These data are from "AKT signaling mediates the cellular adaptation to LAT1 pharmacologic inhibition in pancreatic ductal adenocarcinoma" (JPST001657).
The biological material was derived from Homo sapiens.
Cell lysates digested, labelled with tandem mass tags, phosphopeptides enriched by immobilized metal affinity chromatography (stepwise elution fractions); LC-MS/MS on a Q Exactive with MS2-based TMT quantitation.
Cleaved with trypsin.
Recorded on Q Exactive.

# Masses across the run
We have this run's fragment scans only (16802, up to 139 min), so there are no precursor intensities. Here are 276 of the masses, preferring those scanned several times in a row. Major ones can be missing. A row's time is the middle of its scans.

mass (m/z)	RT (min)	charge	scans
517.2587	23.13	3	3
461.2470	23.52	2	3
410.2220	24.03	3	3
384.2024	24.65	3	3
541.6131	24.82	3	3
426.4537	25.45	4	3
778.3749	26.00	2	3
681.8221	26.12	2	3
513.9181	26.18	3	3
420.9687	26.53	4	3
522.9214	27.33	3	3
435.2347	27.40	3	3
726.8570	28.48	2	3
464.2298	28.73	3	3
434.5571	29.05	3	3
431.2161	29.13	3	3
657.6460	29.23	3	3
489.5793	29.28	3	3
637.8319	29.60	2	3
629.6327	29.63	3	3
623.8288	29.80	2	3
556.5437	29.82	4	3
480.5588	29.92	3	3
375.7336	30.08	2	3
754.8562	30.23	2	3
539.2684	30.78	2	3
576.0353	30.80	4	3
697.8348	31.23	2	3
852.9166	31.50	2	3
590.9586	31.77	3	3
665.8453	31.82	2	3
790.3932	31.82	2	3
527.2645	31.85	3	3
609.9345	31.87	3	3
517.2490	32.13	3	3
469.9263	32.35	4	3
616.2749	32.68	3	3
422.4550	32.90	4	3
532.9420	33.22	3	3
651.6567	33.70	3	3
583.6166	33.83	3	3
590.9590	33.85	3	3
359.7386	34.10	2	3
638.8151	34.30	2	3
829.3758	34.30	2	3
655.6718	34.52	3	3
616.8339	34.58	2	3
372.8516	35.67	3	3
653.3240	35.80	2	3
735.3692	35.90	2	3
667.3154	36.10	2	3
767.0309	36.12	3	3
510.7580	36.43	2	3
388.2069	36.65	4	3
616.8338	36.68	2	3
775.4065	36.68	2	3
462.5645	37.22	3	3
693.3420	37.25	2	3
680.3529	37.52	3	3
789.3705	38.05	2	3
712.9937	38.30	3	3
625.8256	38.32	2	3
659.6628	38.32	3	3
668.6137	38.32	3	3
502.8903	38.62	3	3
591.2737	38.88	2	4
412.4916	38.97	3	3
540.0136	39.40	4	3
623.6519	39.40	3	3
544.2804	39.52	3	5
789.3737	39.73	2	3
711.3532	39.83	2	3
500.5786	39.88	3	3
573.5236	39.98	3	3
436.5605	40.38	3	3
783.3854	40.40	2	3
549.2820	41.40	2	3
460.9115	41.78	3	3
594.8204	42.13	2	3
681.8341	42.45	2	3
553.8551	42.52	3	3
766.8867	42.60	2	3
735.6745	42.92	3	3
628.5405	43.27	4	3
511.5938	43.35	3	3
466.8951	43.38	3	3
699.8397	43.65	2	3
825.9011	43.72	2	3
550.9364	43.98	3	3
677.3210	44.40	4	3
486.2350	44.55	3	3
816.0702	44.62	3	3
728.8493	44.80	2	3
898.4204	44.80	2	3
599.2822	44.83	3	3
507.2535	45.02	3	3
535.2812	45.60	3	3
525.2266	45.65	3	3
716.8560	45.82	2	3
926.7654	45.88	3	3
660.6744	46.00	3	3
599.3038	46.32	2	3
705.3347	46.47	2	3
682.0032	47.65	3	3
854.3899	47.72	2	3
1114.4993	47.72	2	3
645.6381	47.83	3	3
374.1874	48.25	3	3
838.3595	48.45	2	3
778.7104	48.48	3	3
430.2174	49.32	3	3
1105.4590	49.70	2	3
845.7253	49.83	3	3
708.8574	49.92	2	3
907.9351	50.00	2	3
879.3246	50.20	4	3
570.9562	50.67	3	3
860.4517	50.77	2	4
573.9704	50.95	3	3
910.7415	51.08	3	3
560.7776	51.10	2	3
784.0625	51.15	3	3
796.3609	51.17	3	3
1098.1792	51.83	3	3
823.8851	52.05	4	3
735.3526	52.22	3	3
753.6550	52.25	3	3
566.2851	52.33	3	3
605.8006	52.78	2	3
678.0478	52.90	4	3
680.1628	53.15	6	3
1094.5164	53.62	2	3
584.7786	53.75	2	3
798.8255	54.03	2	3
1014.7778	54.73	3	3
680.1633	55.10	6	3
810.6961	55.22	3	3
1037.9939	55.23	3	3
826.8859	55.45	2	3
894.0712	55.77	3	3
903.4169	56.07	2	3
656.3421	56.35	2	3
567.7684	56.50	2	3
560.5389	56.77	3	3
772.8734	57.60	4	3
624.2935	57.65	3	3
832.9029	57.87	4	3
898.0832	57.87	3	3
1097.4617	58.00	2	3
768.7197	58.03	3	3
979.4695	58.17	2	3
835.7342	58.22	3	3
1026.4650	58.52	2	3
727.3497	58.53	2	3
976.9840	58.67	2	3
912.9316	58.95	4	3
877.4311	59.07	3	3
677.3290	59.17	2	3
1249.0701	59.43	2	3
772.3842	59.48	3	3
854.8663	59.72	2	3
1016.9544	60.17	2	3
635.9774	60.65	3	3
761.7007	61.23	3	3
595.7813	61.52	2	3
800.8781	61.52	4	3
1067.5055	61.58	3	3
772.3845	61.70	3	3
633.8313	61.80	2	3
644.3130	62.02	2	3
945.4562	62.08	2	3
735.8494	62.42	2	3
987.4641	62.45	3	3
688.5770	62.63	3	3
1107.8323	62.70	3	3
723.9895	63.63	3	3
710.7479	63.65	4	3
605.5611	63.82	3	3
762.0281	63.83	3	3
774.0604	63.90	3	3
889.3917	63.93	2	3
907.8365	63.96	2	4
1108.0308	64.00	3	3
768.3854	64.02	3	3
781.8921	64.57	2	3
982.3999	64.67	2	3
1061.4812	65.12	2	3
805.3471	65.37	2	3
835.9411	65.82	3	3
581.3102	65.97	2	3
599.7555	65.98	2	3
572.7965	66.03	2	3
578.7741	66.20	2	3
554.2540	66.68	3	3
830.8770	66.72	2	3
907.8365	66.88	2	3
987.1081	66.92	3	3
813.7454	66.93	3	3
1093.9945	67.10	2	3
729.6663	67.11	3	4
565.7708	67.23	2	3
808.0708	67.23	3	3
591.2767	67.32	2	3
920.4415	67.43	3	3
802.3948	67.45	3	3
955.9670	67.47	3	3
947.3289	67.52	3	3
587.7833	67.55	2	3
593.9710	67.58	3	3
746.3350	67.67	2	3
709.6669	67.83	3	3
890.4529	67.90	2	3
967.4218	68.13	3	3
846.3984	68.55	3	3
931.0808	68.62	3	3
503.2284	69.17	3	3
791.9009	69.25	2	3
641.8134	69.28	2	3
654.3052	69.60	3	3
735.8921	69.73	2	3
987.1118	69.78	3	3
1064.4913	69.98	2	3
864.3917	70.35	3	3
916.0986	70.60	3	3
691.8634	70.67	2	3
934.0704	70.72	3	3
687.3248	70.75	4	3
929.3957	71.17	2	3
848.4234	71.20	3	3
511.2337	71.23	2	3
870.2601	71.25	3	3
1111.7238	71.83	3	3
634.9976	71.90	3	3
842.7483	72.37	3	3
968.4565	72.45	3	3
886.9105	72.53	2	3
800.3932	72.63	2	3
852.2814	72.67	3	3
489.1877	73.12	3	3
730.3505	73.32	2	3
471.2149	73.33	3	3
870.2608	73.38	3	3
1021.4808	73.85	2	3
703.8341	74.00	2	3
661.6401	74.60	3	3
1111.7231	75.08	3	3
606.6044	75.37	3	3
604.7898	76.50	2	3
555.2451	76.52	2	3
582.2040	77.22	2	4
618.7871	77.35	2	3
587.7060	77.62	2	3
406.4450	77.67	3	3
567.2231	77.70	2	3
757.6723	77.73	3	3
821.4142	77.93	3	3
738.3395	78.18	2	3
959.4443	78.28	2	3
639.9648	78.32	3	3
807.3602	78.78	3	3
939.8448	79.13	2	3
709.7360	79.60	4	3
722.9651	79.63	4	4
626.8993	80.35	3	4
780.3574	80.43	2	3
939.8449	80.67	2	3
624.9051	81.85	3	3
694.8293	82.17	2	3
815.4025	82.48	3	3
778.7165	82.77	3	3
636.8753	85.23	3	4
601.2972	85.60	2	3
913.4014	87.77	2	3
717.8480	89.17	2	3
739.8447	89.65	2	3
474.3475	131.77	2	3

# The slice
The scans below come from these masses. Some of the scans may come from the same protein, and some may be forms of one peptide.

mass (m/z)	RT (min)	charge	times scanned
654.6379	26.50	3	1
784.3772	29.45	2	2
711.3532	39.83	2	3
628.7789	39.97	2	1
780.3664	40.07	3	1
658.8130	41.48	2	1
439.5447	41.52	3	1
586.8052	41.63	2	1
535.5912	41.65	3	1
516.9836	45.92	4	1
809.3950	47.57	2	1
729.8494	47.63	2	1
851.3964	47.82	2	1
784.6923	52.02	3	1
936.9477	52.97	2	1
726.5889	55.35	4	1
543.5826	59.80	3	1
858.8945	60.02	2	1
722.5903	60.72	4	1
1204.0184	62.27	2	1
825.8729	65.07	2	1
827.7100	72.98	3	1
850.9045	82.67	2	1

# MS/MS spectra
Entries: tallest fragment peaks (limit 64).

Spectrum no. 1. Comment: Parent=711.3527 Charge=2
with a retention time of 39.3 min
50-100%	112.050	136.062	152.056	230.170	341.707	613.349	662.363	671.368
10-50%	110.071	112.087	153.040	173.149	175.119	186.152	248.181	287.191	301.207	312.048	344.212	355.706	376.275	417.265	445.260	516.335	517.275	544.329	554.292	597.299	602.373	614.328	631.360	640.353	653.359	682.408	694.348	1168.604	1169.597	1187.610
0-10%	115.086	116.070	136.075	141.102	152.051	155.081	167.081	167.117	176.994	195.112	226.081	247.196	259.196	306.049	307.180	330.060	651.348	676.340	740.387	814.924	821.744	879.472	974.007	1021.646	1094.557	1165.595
First choice: (+229.16)-GGTVS(+79.97)PPPGTSR
Confidence in the match: 0.99
Lower-ranked matches: none close
Protein: Mitogen-activated protein kinase kinase kinase 11 (MAP3K11, Q16584)
Interpreted peaks: 175.119 = y1+ +R | 517.275 = y5+ | 614.328 = y6+ +P | 287.191 = b1+ +(+229.16)-G | 344.212 = b2+ +G | 445.260 = b3+ +T | 544.329 = b4+ +V | 597.299 = y6-NH3+ | 694.348 = y7-NH3+ | 879.472 = y9-H3PO4+ | 613.349 = b5-H3PO4+ | 259.196 = a1+ | 417.265 = a3+ | 516.335 = a4+ | 662.363 = p-H3PO4++ | 112.087 = immonium R-NH3 | 230.170 = whole tag

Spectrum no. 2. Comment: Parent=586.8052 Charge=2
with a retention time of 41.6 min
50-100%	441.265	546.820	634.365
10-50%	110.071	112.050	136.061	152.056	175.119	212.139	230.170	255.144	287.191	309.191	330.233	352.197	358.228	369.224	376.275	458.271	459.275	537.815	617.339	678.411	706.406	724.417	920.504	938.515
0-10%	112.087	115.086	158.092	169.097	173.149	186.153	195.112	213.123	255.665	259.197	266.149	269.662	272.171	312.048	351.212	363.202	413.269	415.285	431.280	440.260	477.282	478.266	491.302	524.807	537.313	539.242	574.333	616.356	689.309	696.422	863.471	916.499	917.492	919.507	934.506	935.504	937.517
First choice: (+229.16)-GAT(+79.97)PPAPPR
Confidence in the match: 0.99
Lower-ranked matches: none close
Protein: Sterile alpha motif domain-containing protein 1 (SAMD1, Q6SPF0)
Interpreted peaks: 175.119 = y1+ +R | 272.171 = y2+ +P | 369.224 = y3+ +P | 440.260 = y4+ +A | 537.313 = y5+ +P | 634.365 = y6+ +P | 287.191 = b1+ +(+229.16)-G | 358.228 = b2+ +A | 539.242 = b3+ +T(+79.97) | 158.092 = y1-NH3+ | 255.144 = y2-NH3+ | 351.212 = y3-H2O+ | 352.197 = y3-NH3+ | 617.339 = y6-NH3+ | 441.265 = b3-H3PO4+ | 706.406 = b6-H3PO4+ | 259.197 = a1+ | 330.233 = a2+ | 537.815 = p-H3PO4++ | 169.097 = int PA | 195.112 = int PP | 266.149 = int PPA | 363.202 = int PPAP | 112.087 = immonium R-NH3 | 230.170 = whole tag

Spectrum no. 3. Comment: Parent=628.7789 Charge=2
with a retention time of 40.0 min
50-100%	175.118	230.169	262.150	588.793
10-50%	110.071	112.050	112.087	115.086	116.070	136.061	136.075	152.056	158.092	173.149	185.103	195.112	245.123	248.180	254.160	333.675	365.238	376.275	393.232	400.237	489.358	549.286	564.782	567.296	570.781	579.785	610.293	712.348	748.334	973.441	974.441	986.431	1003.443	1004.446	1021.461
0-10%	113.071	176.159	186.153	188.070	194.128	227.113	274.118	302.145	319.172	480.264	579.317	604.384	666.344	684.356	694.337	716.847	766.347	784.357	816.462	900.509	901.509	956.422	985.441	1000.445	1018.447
First choice: (+229.16)-YSS(+79.97)YQGSR
Confidence in the match: 0.98
Lower-ranked matches: none close
Protein: Partitioning defective 3 homolog (PARD3, Q8TEW0)
Interpreted peaks: 175.118 = y1+ +R | 262.150 = y2+ +S | 319.172 = y3+ +G | 610.293 = y5+ +YQ | 393.232 = b1+ +(+229.16)-Y | 480.264 = b2+ +S | 158.092 = y1-NH3+ | 245.123 = y2-NH3+ | 302.145 = y3-NH3+ | 766.347 = y7-H3PO4+ | 549.286 = b3-H3PO4+ | 712.348 = b4-H3PO4+ | 365.238 = a1+ | 579.785 = p-H3PO4++ | 112.087 = immonium R-NH3 | 136.075 = immonium Y | 230.169 = whole tag

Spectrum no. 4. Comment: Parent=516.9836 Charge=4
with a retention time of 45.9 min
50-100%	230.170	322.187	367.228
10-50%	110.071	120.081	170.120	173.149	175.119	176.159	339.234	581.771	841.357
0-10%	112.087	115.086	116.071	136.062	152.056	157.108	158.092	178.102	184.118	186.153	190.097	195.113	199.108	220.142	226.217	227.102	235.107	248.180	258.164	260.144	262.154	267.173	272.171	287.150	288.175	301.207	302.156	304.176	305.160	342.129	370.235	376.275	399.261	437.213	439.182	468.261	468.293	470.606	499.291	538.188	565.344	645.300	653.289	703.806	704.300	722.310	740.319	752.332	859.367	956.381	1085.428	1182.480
First choice: (+229.16)-HPPEDFRHS(+79.97)SEDFR
Confidence in the match: 0.95
Lower-ranked matches: none close
Protein: RNA-binding protein 12B (RBM12B, Q8IXT5)
Interpreted peaks: 175.119 = y1+ +R | 322.187 = y2+ +F | 437.213 = y3+ +D | 653.289 = y5+ +SE | 367.228 = b1+ +(+229.16)-H | 184.118 = b1++ | 157.108 = y1-H2O+ | 158.092 = y1-NH3+ | 304.176 = y2-H2O+ | 305.160 = y2-NH3+ | 722.310 = y6-H3PO4+ | 859.367 = y7-H3PO4+ | 581.771 = y9-H3PO4++ | 703.806 = y11-H3PO4++ | 752.332 = y12-H3PO4++ | 339.234 = a1+ | 195.113 = int PP | 199.108 = int PE-CO | 227.102 = int PE | 342.129 = int PED | 439.182 = int PPED | 645.300 = int PEDFR | 110.071 = immonium H | 112.087 = immonium R-NH3 | 120.081 = immonium F | 230.170 = whole tag

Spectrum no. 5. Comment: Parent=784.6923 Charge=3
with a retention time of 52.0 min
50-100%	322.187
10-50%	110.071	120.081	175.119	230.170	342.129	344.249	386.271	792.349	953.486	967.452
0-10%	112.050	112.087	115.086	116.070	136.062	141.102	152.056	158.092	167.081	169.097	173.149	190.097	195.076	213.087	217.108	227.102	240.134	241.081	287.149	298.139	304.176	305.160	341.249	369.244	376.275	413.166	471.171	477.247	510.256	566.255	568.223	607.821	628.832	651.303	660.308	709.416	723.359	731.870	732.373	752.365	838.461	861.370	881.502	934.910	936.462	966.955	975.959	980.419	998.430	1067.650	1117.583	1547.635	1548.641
First choice: (+229.16)-RPPEEDFRHS(+79.97)PEEDFR
Confidence in the match: 0.99
Lower-ranked matches: none close
Protein: RNA-binding protein 12B (RBM12B, Q8IXT5)
Interpreted peaks: 175.119 = y1+ +R | 322.187 = y2+ +F | 566.255 = y4+ +ED | 792.349 = y6+ +PE | 386.271 = b1+ +(+229.16)-R | 709.416 = b4+ +PPE | 838.461 = b5+ +E | 953.486 = b6+ +D | 477.247 = b6++ | 628.832 = b8++ +FR | 158.092 = y1-NH3+ | 304.176 = y2-H2O+ | 305.160 = y2-NH3+ | 861.370 = y7-H3PO4+ | 471.171 = y7-H2O++ | 998.430 = y8-H3PO4+ | 651.303 = y10-H3PO4++ | 934.910 = y15-H3PO4++ | 936.462 = b6-NH3+ | 731.870 = b10-H3PO4++ | 966.955 = b14-H3PO4++ | 227.102 = int PE | 568.223 = int PPEED | 110.071 = immonium H | 112.087 = immonium R-NH3 | 120.081 = immonium F | 230.170 = whole tag | 732.373 = b10-H3PO4++ isotope | 967.452 = b14-H3PO4++ isotope

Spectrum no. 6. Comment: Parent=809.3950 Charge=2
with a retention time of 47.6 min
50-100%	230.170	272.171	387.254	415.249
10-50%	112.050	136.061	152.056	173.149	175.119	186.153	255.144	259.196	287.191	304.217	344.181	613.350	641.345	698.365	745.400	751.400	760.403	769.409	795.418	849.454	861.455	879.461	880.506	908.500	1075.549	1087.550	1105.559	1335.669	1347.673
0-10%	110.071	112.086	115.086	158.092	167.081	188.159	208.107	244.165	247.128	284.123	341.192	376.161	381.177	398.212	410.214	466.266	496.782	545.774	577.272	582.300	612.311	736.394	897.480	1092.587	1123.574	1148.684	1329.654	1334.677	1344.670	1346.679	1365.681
First choice: (+229.16)-GQPEGPLPSSS(+79.97)PR
Confidence in the match: 0.95
Lower-ranked matches: none close
Protein: Tuberin (TSC2, P49815)
Interpreted peaks: 175.119 = y1+ +R | 272.171 = y2+ +P | 287.191 = b1+ +(+229.16)-G | 415.249 = b2+ +Q | 641.345 = b4+ +PE | 698.365 = b5+ +G | 795.418 = b6+ +P | 908.500 = b7+ +L | 1092.587 = b9+ +PS | 158.092 = y1-NH3+ | 255.144 = y2-NH3+ | 341.192 = y3-H3PO4+ | 612.311 = y6-H3PO4+ | 879.461 = y9-H3PO4+ | 1105.559 = y11-H3PO4+ | 259.196 = a1+ | 387.254 = a2+ | 613.350 = a4+ | 880.506 = a7+ | 760.403 = p-H3PO4++ | 284.123 = int PEG | 381.177 = int PEGP | 112.086 = immonium R-NH3 | 230.170 = whole tag

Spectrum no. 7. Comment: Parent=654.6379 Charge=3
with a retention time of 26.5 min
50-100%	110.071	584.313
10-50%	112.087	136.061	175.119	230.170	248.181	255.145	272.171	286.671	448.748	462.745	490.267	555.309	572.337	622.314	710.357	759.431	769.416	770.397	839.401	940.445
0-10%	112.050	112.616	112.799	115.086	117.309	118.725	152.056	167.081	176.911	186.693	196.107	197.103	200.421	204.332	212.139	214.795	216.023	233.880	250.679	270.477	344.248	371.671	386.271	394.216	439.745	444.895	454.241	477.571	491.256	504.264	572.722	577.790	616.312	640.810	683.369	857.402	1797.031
First choice: (+229.16)-RADAGSHTEGS(+79.97)PSQPR
Confidence in the match: 0.99
Lower-ranked matches: none close
Protein: Zinc finger protein castor homolog 1 (CASZ1, Q86V15)
Interpreted peaks: 175.119 = y1+ +R | 272.171 = y2+ +P | 584.313 = y5+ +PSQ | 386.271 = b1+ +(+229.16)-R | 572.337 = b3+ +AD | 286.671 = b3++ | 394.216 = b6++ +AGS | 462.745 = b7++ +H | 577.790 = b9++ +TE | 255.145 = y2-NH3+ | 710.357 = y7-H3PO4+ | 839.401 = y8-H3PO4+ | 940.445 = y9-H3PO4+ | 555.309 = b3-NH3+ | 683.369 = b5-NH3+ | 769.416 = b6-H2O+ | 770.397 = b6-NH3+ | 504.264 = b8-H2O++ | 640.810 = b11-H3PO4++ | 110.071 = immonium H | 112.087 = immonium R-NH3 | 230.170 = whole tag

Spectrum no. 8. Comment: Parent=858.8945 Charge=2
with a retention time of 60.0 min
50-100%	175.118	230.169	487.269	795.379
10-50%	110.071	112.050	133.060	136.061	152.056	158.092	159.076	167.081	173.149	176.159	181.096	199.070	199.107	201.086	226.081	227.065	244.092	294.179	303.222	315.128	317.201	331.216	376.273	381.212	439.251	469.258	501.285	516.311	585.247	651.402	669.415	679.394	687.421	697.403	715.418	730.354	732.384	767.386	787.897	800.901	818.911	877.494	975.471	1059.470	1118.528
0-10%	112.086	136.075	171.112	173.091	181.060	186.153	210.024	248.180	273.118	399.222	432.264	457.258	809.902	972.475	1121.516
First choice: (+229.16)-TTS(+79.97)PSSDTDLLDR
Confidence in the match: 0.98
Lower-ranked matches: none close
Protein: PHD finger protein 12 (PHF12, Q96QT6)
Interpreted peaks: 175.118 = y1+ +R | 516.311 = y4+ +LLD | 732.384 = y6+ +TD | 1118.528 = y10+ | 331.216 = b1+ +(+229.16)-T | 432.264 = b2+ +T | 158.092 = y1-NH3+ | 273.118 = y2-NH3+ | 501.285 = b3-H3PO4+ | 303.222 = a1+ | 809.902 = p-H3PO4++ | 112.086 = immonium R-NH3 | 230.169 = whole tag

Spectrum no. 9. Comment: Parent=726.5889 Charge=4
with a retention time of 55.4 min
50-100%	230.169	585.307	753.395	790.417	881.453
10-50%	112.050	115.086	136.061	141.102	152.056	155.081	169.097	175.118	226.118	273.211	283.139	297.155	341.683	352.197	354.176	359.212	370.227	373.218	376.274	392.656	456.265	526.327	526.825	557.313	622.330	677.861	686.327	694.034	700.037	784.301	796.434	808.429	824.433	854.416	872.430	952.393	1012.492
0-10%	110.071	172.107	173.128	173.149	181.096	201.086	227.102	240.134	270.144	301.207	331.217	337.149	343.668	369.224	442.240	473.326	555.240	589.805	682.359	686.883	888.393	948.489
First choice: (+229.16)-EPEPAAGPQAEESATVSAPAPM(+15.99)S(+79.97)PTR
Confidence in the match: 0.98
Lower-ranked matches: none close
Protein: Sodium channel modifier 1 (SCNM1, Q9BWG6)
Interpreted peaks: 175.118 = y1+ +R | 373.218 = y3+ +PT | 784.301 = y6+ +PM(+15.99)S(+79.97) | 392.656 = y6++ | 952.393 = y8+ +PA | 359.212 = b1+ +(+229.16)-E | 456.265 = b2+ +P | 585.307 = b3+ +E | 682.359 = b4+ +P | 753.395 = b5+ +A | 824.433 = b6+ +A | 881.453 = b7+ +G | 442.240 = y4-H3PO4+ | 686.327 = y6-H3PO4+ | 343.668 = y6-H3PO4++ | 854.416 = y8-H3PO4+ | 888.393 = y8-CH4SO+ | 1012.492 = y10-H3PO4+ | 331.217 = a1+ | 557.313 = a3+ | 796.434 = a6+ | 141.102 = int PA-CO | 155.081 = int GP | 169.097 = int PA | 201.086 = int AE | 226.118 = int PQ | 227.102 = int PE | 240.134 = int PAA | 283.139 = int GPQ | 297.155 = int PQA | 354.176 = int AGPQ | 555.240 = int PQAEE | 230.169 = whole tag

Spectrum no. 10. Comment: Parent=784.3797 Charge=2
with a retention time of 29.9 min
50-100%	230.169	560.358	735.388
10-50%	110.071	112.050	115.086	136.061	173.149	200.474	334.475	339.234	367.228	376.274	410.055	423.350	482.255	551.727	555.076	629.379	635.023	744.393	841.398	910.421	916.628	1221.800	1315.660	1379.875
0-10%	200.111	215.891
First choice: (+229.16)-HDGTSNS(+79.97)PSK(+229.16)
Confidence in the match: 0.95
Lower-ranked matches: none close
Protein: Zinc finger protein 800 (ZNF800, Q2TB10)
Interpreted peaks: 376.274 = y1+ +K(+229.16) | 560.358 = y3+ +PS | 367.228 = b1+ +(+229.16)-H | 482.255 = b2+ +D | 841.398 = b6+ | 629.379 = y4-H3PO4+ | 910.421 = b7-H3PO4+ | 339.234 = a1+ | 735.388 = p-H3PO4++ | 110.071 = immonium H | 230.169 = whole tag

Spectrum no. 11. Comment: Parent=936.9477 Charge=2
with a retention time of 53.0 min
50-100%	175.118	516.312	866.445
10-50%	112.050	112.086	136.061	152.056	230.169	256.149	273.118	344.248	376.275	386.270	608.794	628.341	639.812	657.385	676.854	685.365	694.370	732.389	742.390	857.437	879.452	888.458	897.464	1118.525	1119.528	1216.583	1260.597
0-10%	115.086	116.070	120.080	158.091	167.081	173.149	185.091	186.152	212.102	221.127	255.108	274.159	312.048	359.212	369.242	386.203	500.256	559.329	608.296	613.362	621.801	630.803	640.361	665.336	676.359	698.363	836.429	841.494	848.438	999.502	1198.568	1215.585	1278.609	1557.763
Against scan 8, the neutral mass is about 156.11 Da heavier. Recurring here: that scan's y1+, y4+, y6+ and y10+.
First choice: (+229.16)-RTTS(+79.97)PSSDTDLLDR
Confidence in the match: 0.50
Lower-ranked matches: (+229.16)-RTT(+79.97)SPSSDTDLLDR 0.20; (+229.16)-RT(+79.97)TSPSSDTDLLDR 0.15
The site of the modification is ambiguous.
Protein: PHD finger protein 12 (PHF12, Q96QT6)
Interpreted peaks, assuming the first: 175.118 = y1+ +R | 516.312 = y4+ +LLD | 732.389 = y6+ +TD | 1118.525 = y10+ | 386.270 = b1+ +(+229.16)-R | 158.091 = y1-NH3+ | 273.118 = y2-NH3+ | 386.203 = y3-NH3+ | 657.385 = b4-H3PO4+ | 112.086 = immonium R-NH3 | 230.169 = whole tag

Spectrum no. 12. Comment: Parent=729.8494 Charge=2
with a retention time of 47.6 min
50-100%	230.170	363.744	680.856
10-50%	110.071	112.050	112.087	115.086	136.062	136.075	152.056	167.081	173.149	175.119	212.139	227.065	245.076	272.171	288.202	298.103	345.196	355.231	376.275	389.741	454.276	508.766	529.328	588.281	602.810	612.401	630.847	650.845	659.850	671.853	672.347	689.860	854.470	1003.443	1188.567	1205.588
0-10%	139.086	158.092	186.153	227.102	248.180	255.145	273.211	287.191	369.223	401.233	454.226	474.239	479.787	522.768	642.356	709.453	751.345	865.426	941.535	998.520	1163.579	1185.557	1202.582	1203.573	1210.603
First choice: (+229.16)-DENYRS(+79.97)LPR
Confidence in the match: 0.99
Lower-ranked matches: none close
Protein: Partitioning defective 3 homolog (PARD3, Q8TEW0)
Interpreted peaks: 175.119 = y1+ +R | 272.171 = y2+ +P | 345.196 = b1+ +(+229.16)-D | 474.239 = b2+ +E | 588.281 = b3+ +N | 751.345 = b4+ +Y | 454.226 = b5++ +R | 158.092 = y1-NH3+ | 255.145 = y2-NH3+ | 454.276 = y4-H3PO4+ | 508.766 = y8-H3PO4++ | 680.856 = p-H3PO4++ | 112.087 = immonium R-NH3 | 136.075 = immonium Y | 230.170 = whole tag

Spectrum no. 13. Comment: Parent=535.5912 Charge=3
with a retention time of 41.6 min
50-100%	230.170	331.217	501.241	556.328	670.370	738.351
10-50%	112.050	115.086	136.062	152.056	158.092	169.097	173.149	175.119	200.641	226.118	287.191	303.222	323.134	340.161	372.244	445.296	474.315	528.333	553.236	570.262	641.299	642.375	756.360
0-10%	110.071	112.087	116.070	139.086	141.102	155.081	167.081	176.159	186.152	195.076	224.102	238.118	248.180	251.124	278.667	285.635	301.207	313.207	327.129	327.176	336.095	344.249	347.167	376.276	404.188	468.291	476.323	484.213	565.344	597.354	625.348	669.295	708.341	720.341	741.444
First choice: (+229.16)-TPQNVPAS(+79.97)PGGDR
Confidence in the match: 0.99
Lower-ranked matches: none close
Protein: DNA-binding protein RFX7 (RFX7, Q2KHR2)
Interpreted peaks: 175.119 = y1+ +R | 347.167 = y3+ +GD | 404.188 = y4+ +G | 501.241 = y5+ +P | 251.124 = y5++ | 331.217 = b1+ +(+229.16)-T | 556.328 = b3+ +PQ | 670.370 = b4+ +N | 158.092 = y1-NH3+ | 484.213 = y5-NH3+ | 570.262 = y6-H3PO4+ | 285.635 = y6-H3PO4++ | 641.299 = y7-H3PO4+ | 738.351 = y8-H3PO4+ | 303.222 = a1+ | 528.333 = a3+ | 642.375 = a4+ | 141.102 = int PA-CO | 155.081 = int PG | 169.097 = int PA | 226.118 = int PQ | 327.129 = int PGGD | 336.095 = int PAS(+79.97) | 340.161 = int PQN | 112.087 = immonium R-NH3 | 230.170 = whole tag

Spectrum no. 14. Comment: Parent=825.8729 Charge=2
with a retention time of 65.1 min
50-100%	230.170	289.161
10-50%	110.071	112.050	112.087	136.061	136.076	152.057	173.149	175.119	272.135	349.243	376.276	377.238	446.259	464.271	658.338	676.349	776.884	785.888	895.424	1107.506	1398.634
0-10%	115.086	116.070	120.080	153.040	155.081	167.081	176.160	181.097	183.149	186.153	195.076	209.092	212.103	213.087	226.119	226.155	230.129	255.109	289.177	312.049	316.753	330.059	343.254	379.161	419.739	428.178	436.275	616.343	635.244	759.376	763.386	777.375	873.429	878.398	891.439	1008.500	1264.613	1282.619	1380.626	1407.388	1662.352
First choice: (+229.16)-FS(+79.97)PDSQYIDNR
Confidence in the match: 0.99
Lower-ranked matches: none close
Protein: Partitioning defective 3 homolog (PARD3, Q8TEW0)
Interpreted peaks: 175.119 = y1+ +R | 289.161 = y2+ +N | 895.424 = y7+ | 1107.506 = y9+ +PD | 377.238 = b1+ +(+229.16)-F | 272.135 = y2-NH3+ | 878.398 = y7-NH3+ | 446.259 = b2-H3PO4+ | 658.338 = b4-H3PO4+ | 873.429 = b6-H3PO4+ | 1264.613 = b9-H3PO4+ | 349.243 = a1+ | 776.884 = p-H3PO4++ | 213.087 = int PD | 379.161 = int SQY | 428.178 = int PDSQ | 112.087 = immonium R-NH3 | 120.080 = immonium F | 136.076 = immonium Y | 230.170 = whole tag

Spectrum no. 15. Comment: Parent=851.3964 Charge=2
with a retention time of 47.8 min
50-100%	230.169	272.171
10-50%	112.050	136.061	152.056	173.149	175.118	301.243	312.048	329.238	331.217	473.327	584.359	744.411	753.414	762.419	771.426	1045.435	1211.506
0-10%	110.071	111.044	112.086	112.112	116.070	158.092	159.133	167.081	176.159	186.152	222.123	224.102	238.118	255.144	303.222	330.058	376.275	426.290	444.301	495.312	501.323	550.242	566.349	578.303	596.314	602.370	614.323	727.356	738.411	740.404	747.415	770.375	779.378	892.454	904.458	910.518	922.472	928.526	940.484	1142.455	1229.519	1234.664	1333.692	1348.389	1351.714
First choice: (+229.16)-TLGT(+79.97)PTQPGST(+79.97)PR
Confidence in the match: 0.80
Lower-ranked matches: (+229.16)-TLGT(+79.97)PTQPGS(+79.97)TPR 0.05; (+229.16)-TLGTPT(+79.97)QPGST(+79.97)PR 0.05
The site of the modification is ambiguous.
Protein: Nucleoporin NUP35 (NUP35, Q8NFH5)
Interpreted peaks, assuming the first: 175.118 = y1+ +R | 272.171 = y2+ +P | 331.217 = b1+ +(+229.16)-T | 444.301 = b2+ +L | 501.323 = b3+ +G | 158.092 = y1-NH3+ | 255.144 = y2-NH3+ | 596.314 = y6-H3PO4+ | 922.472 = y9-H3PO4+ | 426.290 = b2-H2O+ | 584.359 = b4-H3PO4+ | 910.518 = b7-H3PO4+ | 303.222 = a1+ | 473.327 = a3+ | 112.086 = immonium R-NH3 | 230.169 = whole tag

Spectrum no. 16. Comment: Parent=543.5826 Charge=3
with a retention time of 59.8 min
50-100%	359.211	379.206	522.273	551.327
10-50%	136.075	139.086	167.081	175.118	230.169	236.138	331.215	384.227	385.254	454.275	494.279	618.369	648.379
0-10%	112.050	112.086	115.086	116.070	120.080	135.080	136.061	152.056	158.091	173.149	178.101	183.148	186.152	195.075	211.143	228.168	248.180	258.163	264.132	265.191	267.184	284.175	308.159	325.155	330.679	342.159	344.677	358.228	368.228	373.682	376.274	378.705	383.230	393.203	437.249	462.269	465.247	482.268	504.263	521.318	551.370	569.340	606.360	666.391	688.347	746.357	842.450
First choice: (+229.16)-EYPS(+79.97)PPPS(+79.97)PLR
Confidence in the match: 0.99
Lower-ranked matches: none close
Protein: Protein TANC2 (TANC2, Q9HCD6)
Interpreted peaks: 175.118 = y1+ +R | 385.254 = y3+ +PL | 325.155 = y5++ +PS(+79.97) | 746.357 = y6+ +P | 373.682 = y6++ | 359.211 = b1+ +(+229.16)-E | 522.273 = b2+ +Y | 158.091 = y1-NH3+ | 368.228 = y3-NH3+ | 454.275 = y4-H3PO4+ | 551.327 = y5-H3PO4+ | 648.379 = y6-H3PO4+ | 504.263 = b2-H2O+ | 688.347 = b4-H3PO4+ | 331.215 = a1+ | 494.279 = a2+ | 183.148 = int PL-CO | 211.143 = int PL | 112.086 = immonium R-NH3 | 136.075 = immonium Y | 230.169 = whole tag

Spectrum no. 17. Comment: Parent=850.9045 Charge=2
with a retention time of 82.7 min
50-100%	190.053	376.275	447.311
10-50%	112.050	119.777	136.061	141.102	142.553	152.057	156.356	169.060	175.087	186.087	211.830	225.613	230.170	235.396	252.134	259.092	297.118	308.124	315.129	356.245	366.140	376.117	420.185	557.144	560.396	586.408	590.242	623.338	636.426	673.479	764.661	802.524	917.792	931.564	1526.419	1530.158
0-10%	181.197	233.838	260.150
First choice: (+42.01)-M(+15.99)EGQS(+79.97)VEELLAK(+229.16)
Confidence in the match: 0.99
Lower-ranked matches: none close
Protein: Ribosome biogenesis regulatory protein homolog (RRS1, Q15050)
Interpreted peaks: 376.275 = y1+ +K(+229.16) | 447.311 = y2+ +A | 560.396 = y3+ +L | 673.479 = y4+ +L | 802.524 = y5+ +E | 931.564 = y6+ +E | 190.053 = b1+ +(+42.01)-M(+15.99) | 376.117 = b3+ +EG | 186.087 = int GQ | 259.092 = int EE | 297.118 = int EGQ-H2O | 315.129 = int EGQ | 230.170 = whole tag

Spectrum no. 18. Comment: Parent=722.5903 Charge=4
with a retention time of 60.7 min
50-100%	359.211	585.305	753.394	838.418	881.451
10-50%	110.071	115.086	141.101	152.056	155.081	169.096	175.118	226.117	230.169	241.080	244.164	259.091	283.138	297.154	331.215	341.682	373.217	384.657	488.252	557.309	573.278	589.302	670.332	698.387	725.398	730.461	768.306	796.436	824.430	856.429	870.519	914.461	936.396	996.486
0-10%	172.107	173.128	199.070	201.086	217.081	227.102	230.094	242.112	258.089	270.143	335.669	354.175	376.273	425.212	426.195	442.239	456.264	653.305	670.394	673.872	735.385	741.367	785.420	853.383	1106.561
Relative to scan 9, the neutral mass is about 15.99 Da lighter. Recurring here: that scan's b1+, b2+, b3+, b5+, b6+, b7+, y1+ and y3+. Moved by the same mass, divided by the ion's charge: scan 9's y6+ to 768.306, y6++ to 384.657, y8+ to 936.396.
First choice: (+229.16)-EPEPAAGPQAEESATVSAPAPMS(+79.97)PTR
Confidence in the match: 0.99
Lower-ranked matches: none close
Protein: Sodium channel modifier 1 (SCNM1, Q9BWG6)
Interpreted peaks: 175.118 = y1+ +R | 373.217 = y3+ +PT | 768.306 = y6+ +PMS(+79.97) | 384.657 = y6++ | 936.396 = y8+ +PA | 359.211 = b1+ +(+229.16)-E | 456.264 = b2+ +P | 585.305 = b3+ +E | 753.394 = b5+ +PA | 824.430 = b6+ +A | 881.451 = b7+ +G | 1106.561 = b9+ +PQ | 442.239 = y4-H3PO4+ | 573.278 = y5-H3PO4+ | 670.332 = y6-H3PO4+ | 335.669 = y6-H3PO4++ | 741.367 = y7-H3PO4+ | 838.418 = y8-H3PO4+ | 996.486 = y10-H3PO4+ | 735.385 = b5-H2O+ | 331.215 = a1+ | 557.309 = a3+ | 725.398 = a5+ | 796.436 = a6+ | 141.101 = int PA-CO | 155.081 = int GP | 169.096 = int PA | 199.070 = int ES-H2O | 201.086 = int AE | 217.081 = int ES | 226.117 = int PQ | 227.102 = int PE | 241.080 = int EE-H2O | 259.091 = int EE | 283.138 = int GPQ | 297.154 = int PQA | 354.175 = int AGPQ | 426.195 = int PQAE | 230.169 = whole tag

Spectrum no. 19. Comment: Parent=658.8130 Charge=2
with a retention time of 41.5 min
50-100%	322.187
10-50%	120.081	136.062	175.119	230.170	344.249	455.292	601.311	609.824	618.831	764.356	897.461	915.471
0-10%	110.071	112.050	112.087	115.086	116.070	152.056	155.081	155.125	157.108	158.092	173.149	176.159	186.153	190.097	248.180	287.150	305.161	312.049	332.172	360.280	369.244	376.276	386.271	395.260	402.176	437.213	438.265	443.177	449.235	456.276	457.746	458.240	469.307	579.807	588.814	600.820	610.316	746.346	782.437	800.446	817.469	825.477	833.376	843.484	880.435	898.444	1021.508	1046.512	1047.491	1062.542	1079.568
First choice: (+229.16)-RS(+79.97)PTEDFR
Confidence in the match: 0.98
Lower-ranked matches: none close
Protein: RNA-binding protein 12B (RBM12B, Q8IXT5)
Interpreted peaks: 175.119 = y1+ +R | 322.187 = y2+ +F | 437.213 = y3+ +D | 764.356 = y6+ +PTE | 386.271 = b1+ +(+229.16)-R | 157.108 = y1-H2O+ | 158.092 = y1-NH3+ | 305.161 = y2-NH3+ | 746.346 = y6-H2O+ | 833.376 = y7-H3PO4+ | 455.292 = b2-H3PO4+ | 782.437 = b5-H3PO4+ | 897.461 = b6-H3PO4+ | 449.235 = b6-H3PO4++ | 609.824 = p-H3PO4++ | 443.177 = int PTED | 112.087 = immonium R-NH3 | 120.081 = immonium F | 230.170 = whole tag

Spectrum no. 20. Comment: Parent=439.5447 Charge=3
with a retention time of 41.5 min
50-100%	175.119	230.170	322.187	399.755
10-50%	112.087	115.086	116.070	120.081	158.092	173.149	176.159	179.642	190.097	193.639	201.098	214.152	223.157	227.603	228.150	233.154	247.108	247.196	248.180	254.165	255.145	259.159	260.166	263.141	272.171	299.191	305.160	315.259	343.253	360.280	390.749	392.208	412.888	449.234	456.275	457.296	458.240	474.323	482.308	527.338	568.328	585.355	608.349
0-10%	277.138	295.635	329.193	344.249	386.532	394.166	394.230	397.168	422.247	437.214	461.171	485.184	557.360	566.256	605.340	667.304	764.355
The same neutral mass as scan 19, in a different charge state and at about the same time. The peaks in common include scan 19's y1+, y2+, y3+ and y6+.
First choice: (+229.16)-RS(+79.97)PTEDFR
Confidence in the match: 0.99
Lower-ranked matches: none close
Protein: RNA-binding protein 12B (RBM12B, Q8IXT5)
Interpreted peaks: 175.119 = y1+ +R | 322.187 = y2+ +F | 437.214 = y3+ +D | 566.256 = y4+ +E | 667.304 = y5+ +T | 764.355 = y6+ +P | 193.639 = b1++ +(+229.16)-R | 277.138 = b2++ +S(+79.97) | 158.092 = y1-NH3+ | 305.160 = y2-NH3+ | 228.150 = b2-H3PO4++ | 449.234 = b6-H3PO4++ | 112.087 = immonium R-NH3 | 120.081 = immonium F | 230.170 = whole tag

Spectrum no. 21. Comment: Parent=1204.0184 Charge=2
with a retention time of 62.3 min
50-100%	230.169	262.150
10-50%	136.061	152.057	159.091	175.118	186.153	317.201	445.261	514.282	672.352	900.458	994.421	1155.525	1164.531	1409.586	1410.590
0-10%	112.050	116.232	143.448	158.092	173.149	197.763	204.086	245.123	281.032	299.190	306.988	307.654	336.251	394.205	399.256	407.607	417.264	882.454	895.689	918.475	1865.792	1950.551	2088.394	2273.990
First choice: (+229.16)-SQS(+79.97)GTLDGESAAWSASGEDSR
Confidence in the match: 0.70
Lower-ranked matches: (+229.16)-SQSGT(+79.97)LDGESAAWSASGEDSR 0.15
The site of the modification is ambiguous.
Protein: Tuberin (TSC2, P49815)
Interpreted peaks, assuming the first: 175.118 = y1+ +R | 262.150 = y2+ +S | 994.421 = y9+ | 1409.586 = y14+ | 317.201 = b1+ +(+229.16)-S | 445.261 = b2+ +Q | 158.092 = y1-NH3+ | 245.123 = y2-NH3+ | 514.282 = b3-H3PO4+ | 672.352 = b5-H3PO4+ | 900.458 = b7-H3PO4+ | 417.264 = a2+ | 159.091 = immonium W | 230.169 = whole tag | 1410.590 = y14+ isotope

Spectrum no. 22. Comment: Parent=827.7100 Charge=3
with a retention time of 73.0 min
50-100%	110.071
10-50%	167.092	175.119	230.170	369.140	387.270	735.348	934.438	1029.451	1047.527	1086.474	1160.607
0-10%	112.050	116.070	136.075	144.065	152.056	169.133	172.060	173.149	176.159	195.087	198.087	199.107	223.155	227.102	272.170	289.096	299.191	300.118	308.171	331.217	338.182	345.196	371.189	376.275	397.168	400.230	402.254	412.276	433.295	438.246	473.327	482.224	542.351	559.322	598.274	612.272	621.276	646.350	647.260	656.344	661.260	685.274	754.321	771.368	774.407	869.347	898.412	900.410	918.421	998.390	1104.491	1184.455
First choice: (+229.16)-S(+79.97)IEDDEEGHLIC(+57.02)QSGDVLR
Confidence in the match: 0.99
Lower-ranked matches: none close
Protein: Dual specificity protein kinase CLK4 (CLK4, Q9HAZ1)
Interpreted peaks: 175.119 = y1+ +R | 387.270 = y3+ +VL | 559.322 = y5+ +GD | 646.350 = y6+ +S | 774.407 = y7+ +Q | 934.438 = y8+ +C(+57.02) | 1047.527 = y9+ +I | 1160.607 = y10+ +L | 397.168 = b1+ +(+229.16)-S(+79.97) | 754.321 = b4+ +IED | 869.347 = b5+ +D | 998.390 = b6+ +E | 1184.455 = b8+ +EG | 661.260 = b9++ +H | 412.276 = b2-H3PO4+ | 656.344 = b4-H3PO4+ | 771.368 = b5-H3PO4+ | 900.410 = b6-H3PO4+ | 1029.451 = b7-H3PO4+ | 1086.474 = b8-H3PO4+ | 612.272 = b9-H3PO4++ | 167.092 = int GH-CO | 195.087 = int GH | 289.096 = int C(+57.02)Q | 308.171 = int GHL | 110.071 = immonium H | 230.170 = whole tag

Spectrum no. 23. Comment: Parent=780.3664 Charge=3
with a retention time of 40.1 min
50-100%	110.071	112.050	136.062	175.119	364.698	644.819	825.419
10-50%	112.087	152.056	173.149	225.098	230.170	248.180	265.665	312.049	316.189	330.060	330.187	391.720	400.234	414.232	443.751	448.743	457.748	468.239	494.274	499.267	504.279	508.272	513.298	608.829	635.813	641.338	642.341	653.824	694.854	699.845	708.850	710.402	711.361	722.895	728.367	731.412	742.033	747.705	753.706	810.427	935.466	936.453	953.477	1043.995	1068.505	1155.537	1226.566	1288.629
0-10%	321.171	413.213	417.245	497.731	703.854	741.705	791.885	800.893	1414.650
First choice: (+229.16)-SGRES(+79.97)VSTASDQPSHSLER
Confidence in the match: 0.99
Lower-ranked matches: none close
Protein: Partitioning defective 3 homolog (PARD3, Q8TEW0)
Interpreted peaks: 175.119 = y1+ +R | 417.245 = y3+ +LE | 504.279 = y4+ +S | 641.338 = y5+ +H | 321.171 = y5++ | 728.367 = y6+ +S | 825.419 = y7+ +P | 413.213 = y7++ | 953.477 = y8+ +Q | 1068.505 = y9+ +D | 1155.537 = y10+ +S | 1226.566 = y11+ +A | 1414.650 = y13+ +ST | 265.665 = b3++ +(+229.16)-SGR | 330.187 = b4++ +E | 935.466 = y8-H2O+ | 936.453 = y8-NH3+ | 468.239 = y8-H2O++ | 513.298 = b3-NH3+ | 642.341 = b4-NH3+ | 364.698 = b5-H3PO4++ | 414.232 = b6-H3PO4++ | 457.748 = b7-H3PO4++ | 497.731 = b7-H2O++ | 508.272 = b8-H3PO4++ | 1288.629 = b11-H3PO4+ | 644.819 = b11-H3PO4++ | 708.850 = b12-H3PO4++ | 800.893 = b14-H3PO4++ | 747.705 = p-H3PO4+++ | 225.098 = int SH | 110.071 = immonium H | 112.087 = immonium R-NH3 | 230.170 = whole tag

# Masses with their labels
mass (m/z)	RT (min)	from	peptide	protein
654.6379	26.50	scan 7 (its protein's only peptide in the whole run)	(+229.16)-RADAGSHTEGS(+79.97)PSQPR	CASZ1 (rests on one peptide)
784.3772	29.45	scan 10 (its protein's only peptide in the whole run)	(+229.16)-HDGTSNS(+79.97)PSK(+229.16)	ZNF800 (rests on one peptide)
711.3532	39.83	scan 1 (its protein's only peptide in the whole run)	(+229.16)-GGTVS(+79.97)PPPGTSR	MAP3K11 (rests on one peptide)
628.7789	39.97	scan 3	(+229.16)-YSS(+79.97)YQGSR	PARD3
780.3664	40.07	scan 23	(+229.16)-SGRES(+79.97)VSTASDQPSHSLER	PARD3
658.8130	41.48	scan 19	(+229.16)-RS(+79.97)PTEDFR	RBM12B
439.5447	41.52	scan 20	(+229.16)-RS(+79.97)PTEDFR	RBM12B
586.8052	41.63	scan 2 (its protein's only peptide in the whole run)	(+229.16)-GAT(+79.97)PPAPPR	SAMD1 (rests on one peptide)
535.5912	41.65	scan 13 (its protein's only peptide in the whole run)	(+229.16)-TPQNVPAS(+79.97)PGGDR	RFX7 (rests on one peptide)
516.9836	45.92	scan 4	(+229.16)-HPPEDFRHS(+79.97)SEDFR	RBM12B
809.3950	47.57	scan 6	(+229.16)-GQPEGPLPSSS(+79.97)PR	TSC2
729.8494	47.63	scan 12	(+229.16)-DENYRS(+79.97)LPR	PARD3
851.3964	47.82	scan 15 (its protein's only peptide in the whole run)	(+229.16)-TLGT(+79.97)PTQPGST(+79.97)PR (site uncertain)	NUP35 (rests on one peptide)
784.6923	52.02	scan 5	(+229.16)-RPPEEDFRHS(+79.97)PEEDFR	RBM12B
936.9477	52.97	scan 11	(+229.16)-RTTS(+79.97)PSSDTDLLDR (site uncertain)	PHF12
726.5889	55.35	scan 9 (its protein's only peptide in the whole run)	(+229.16)-EPEPAAGPQAEESATVSAPAPM(+15.99)S(+79.97)PTR	SCNM1 (rests on one peptide)
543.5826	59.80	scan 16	(+229.16)-EYPS(+79.97)PPPS(+79.97)PLR	TANC2
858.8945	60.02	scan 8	(+229.16)-TTS(+79.97)PSSDTDLLDR	PHF12
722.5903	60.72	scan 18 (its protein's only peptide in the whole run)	(+229.16)-EPEPAAGPQAEESATVSAPAPMS(+79.97)PTR	SCNM1 (rests on one peptide)
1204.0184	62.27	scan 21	(+229.16)-SQS(+79.97)GTLDGESAAWSASGEDSR (site uncertain)	TSC2
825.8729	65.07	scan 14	(+229.16)-FS(+79.97)PDSQYIDNR	PARD3
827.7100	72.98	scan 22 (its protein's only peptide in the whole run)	(+229.16)-S(+79.97)IEDDEEGHLIC(+57.02)QSGDVLR	CLK4 (rests on one peptide)
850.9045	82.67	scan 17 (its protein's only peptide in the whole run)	(+42.01)-M(+15.99)EGQS(+79.97)VEELLAK(+229.16)	RRS1 (rests on one peptide)

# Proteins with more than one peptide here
- Scans 3, 12, 14 and 23: 4 peptides of Partitioning defective 3 homolog (PARD3, Q8TEW0). These scans cover residues 196-204, 382-392, 958-976 and 1259-1266 of its 1356 residues.
- Scans 4, 5, 19 and 20: 3 peptides of RNA-binding protein 12B (RBM12B, Q8IXT5). These scans cover residues 553-566, 637-644 and 701-716 of its 1001 residues.
- Scans 6 and 21: 2 peptides of Tuberin (TSC2, P49815). These scans cover residues 1418-1451 of its 1807 residues.
- Scans 8 and 11: 2 peptides of PHD finger protein 12 (PHF12, Q96QT6). These scans cover residues 128-141 of its 1004 residues.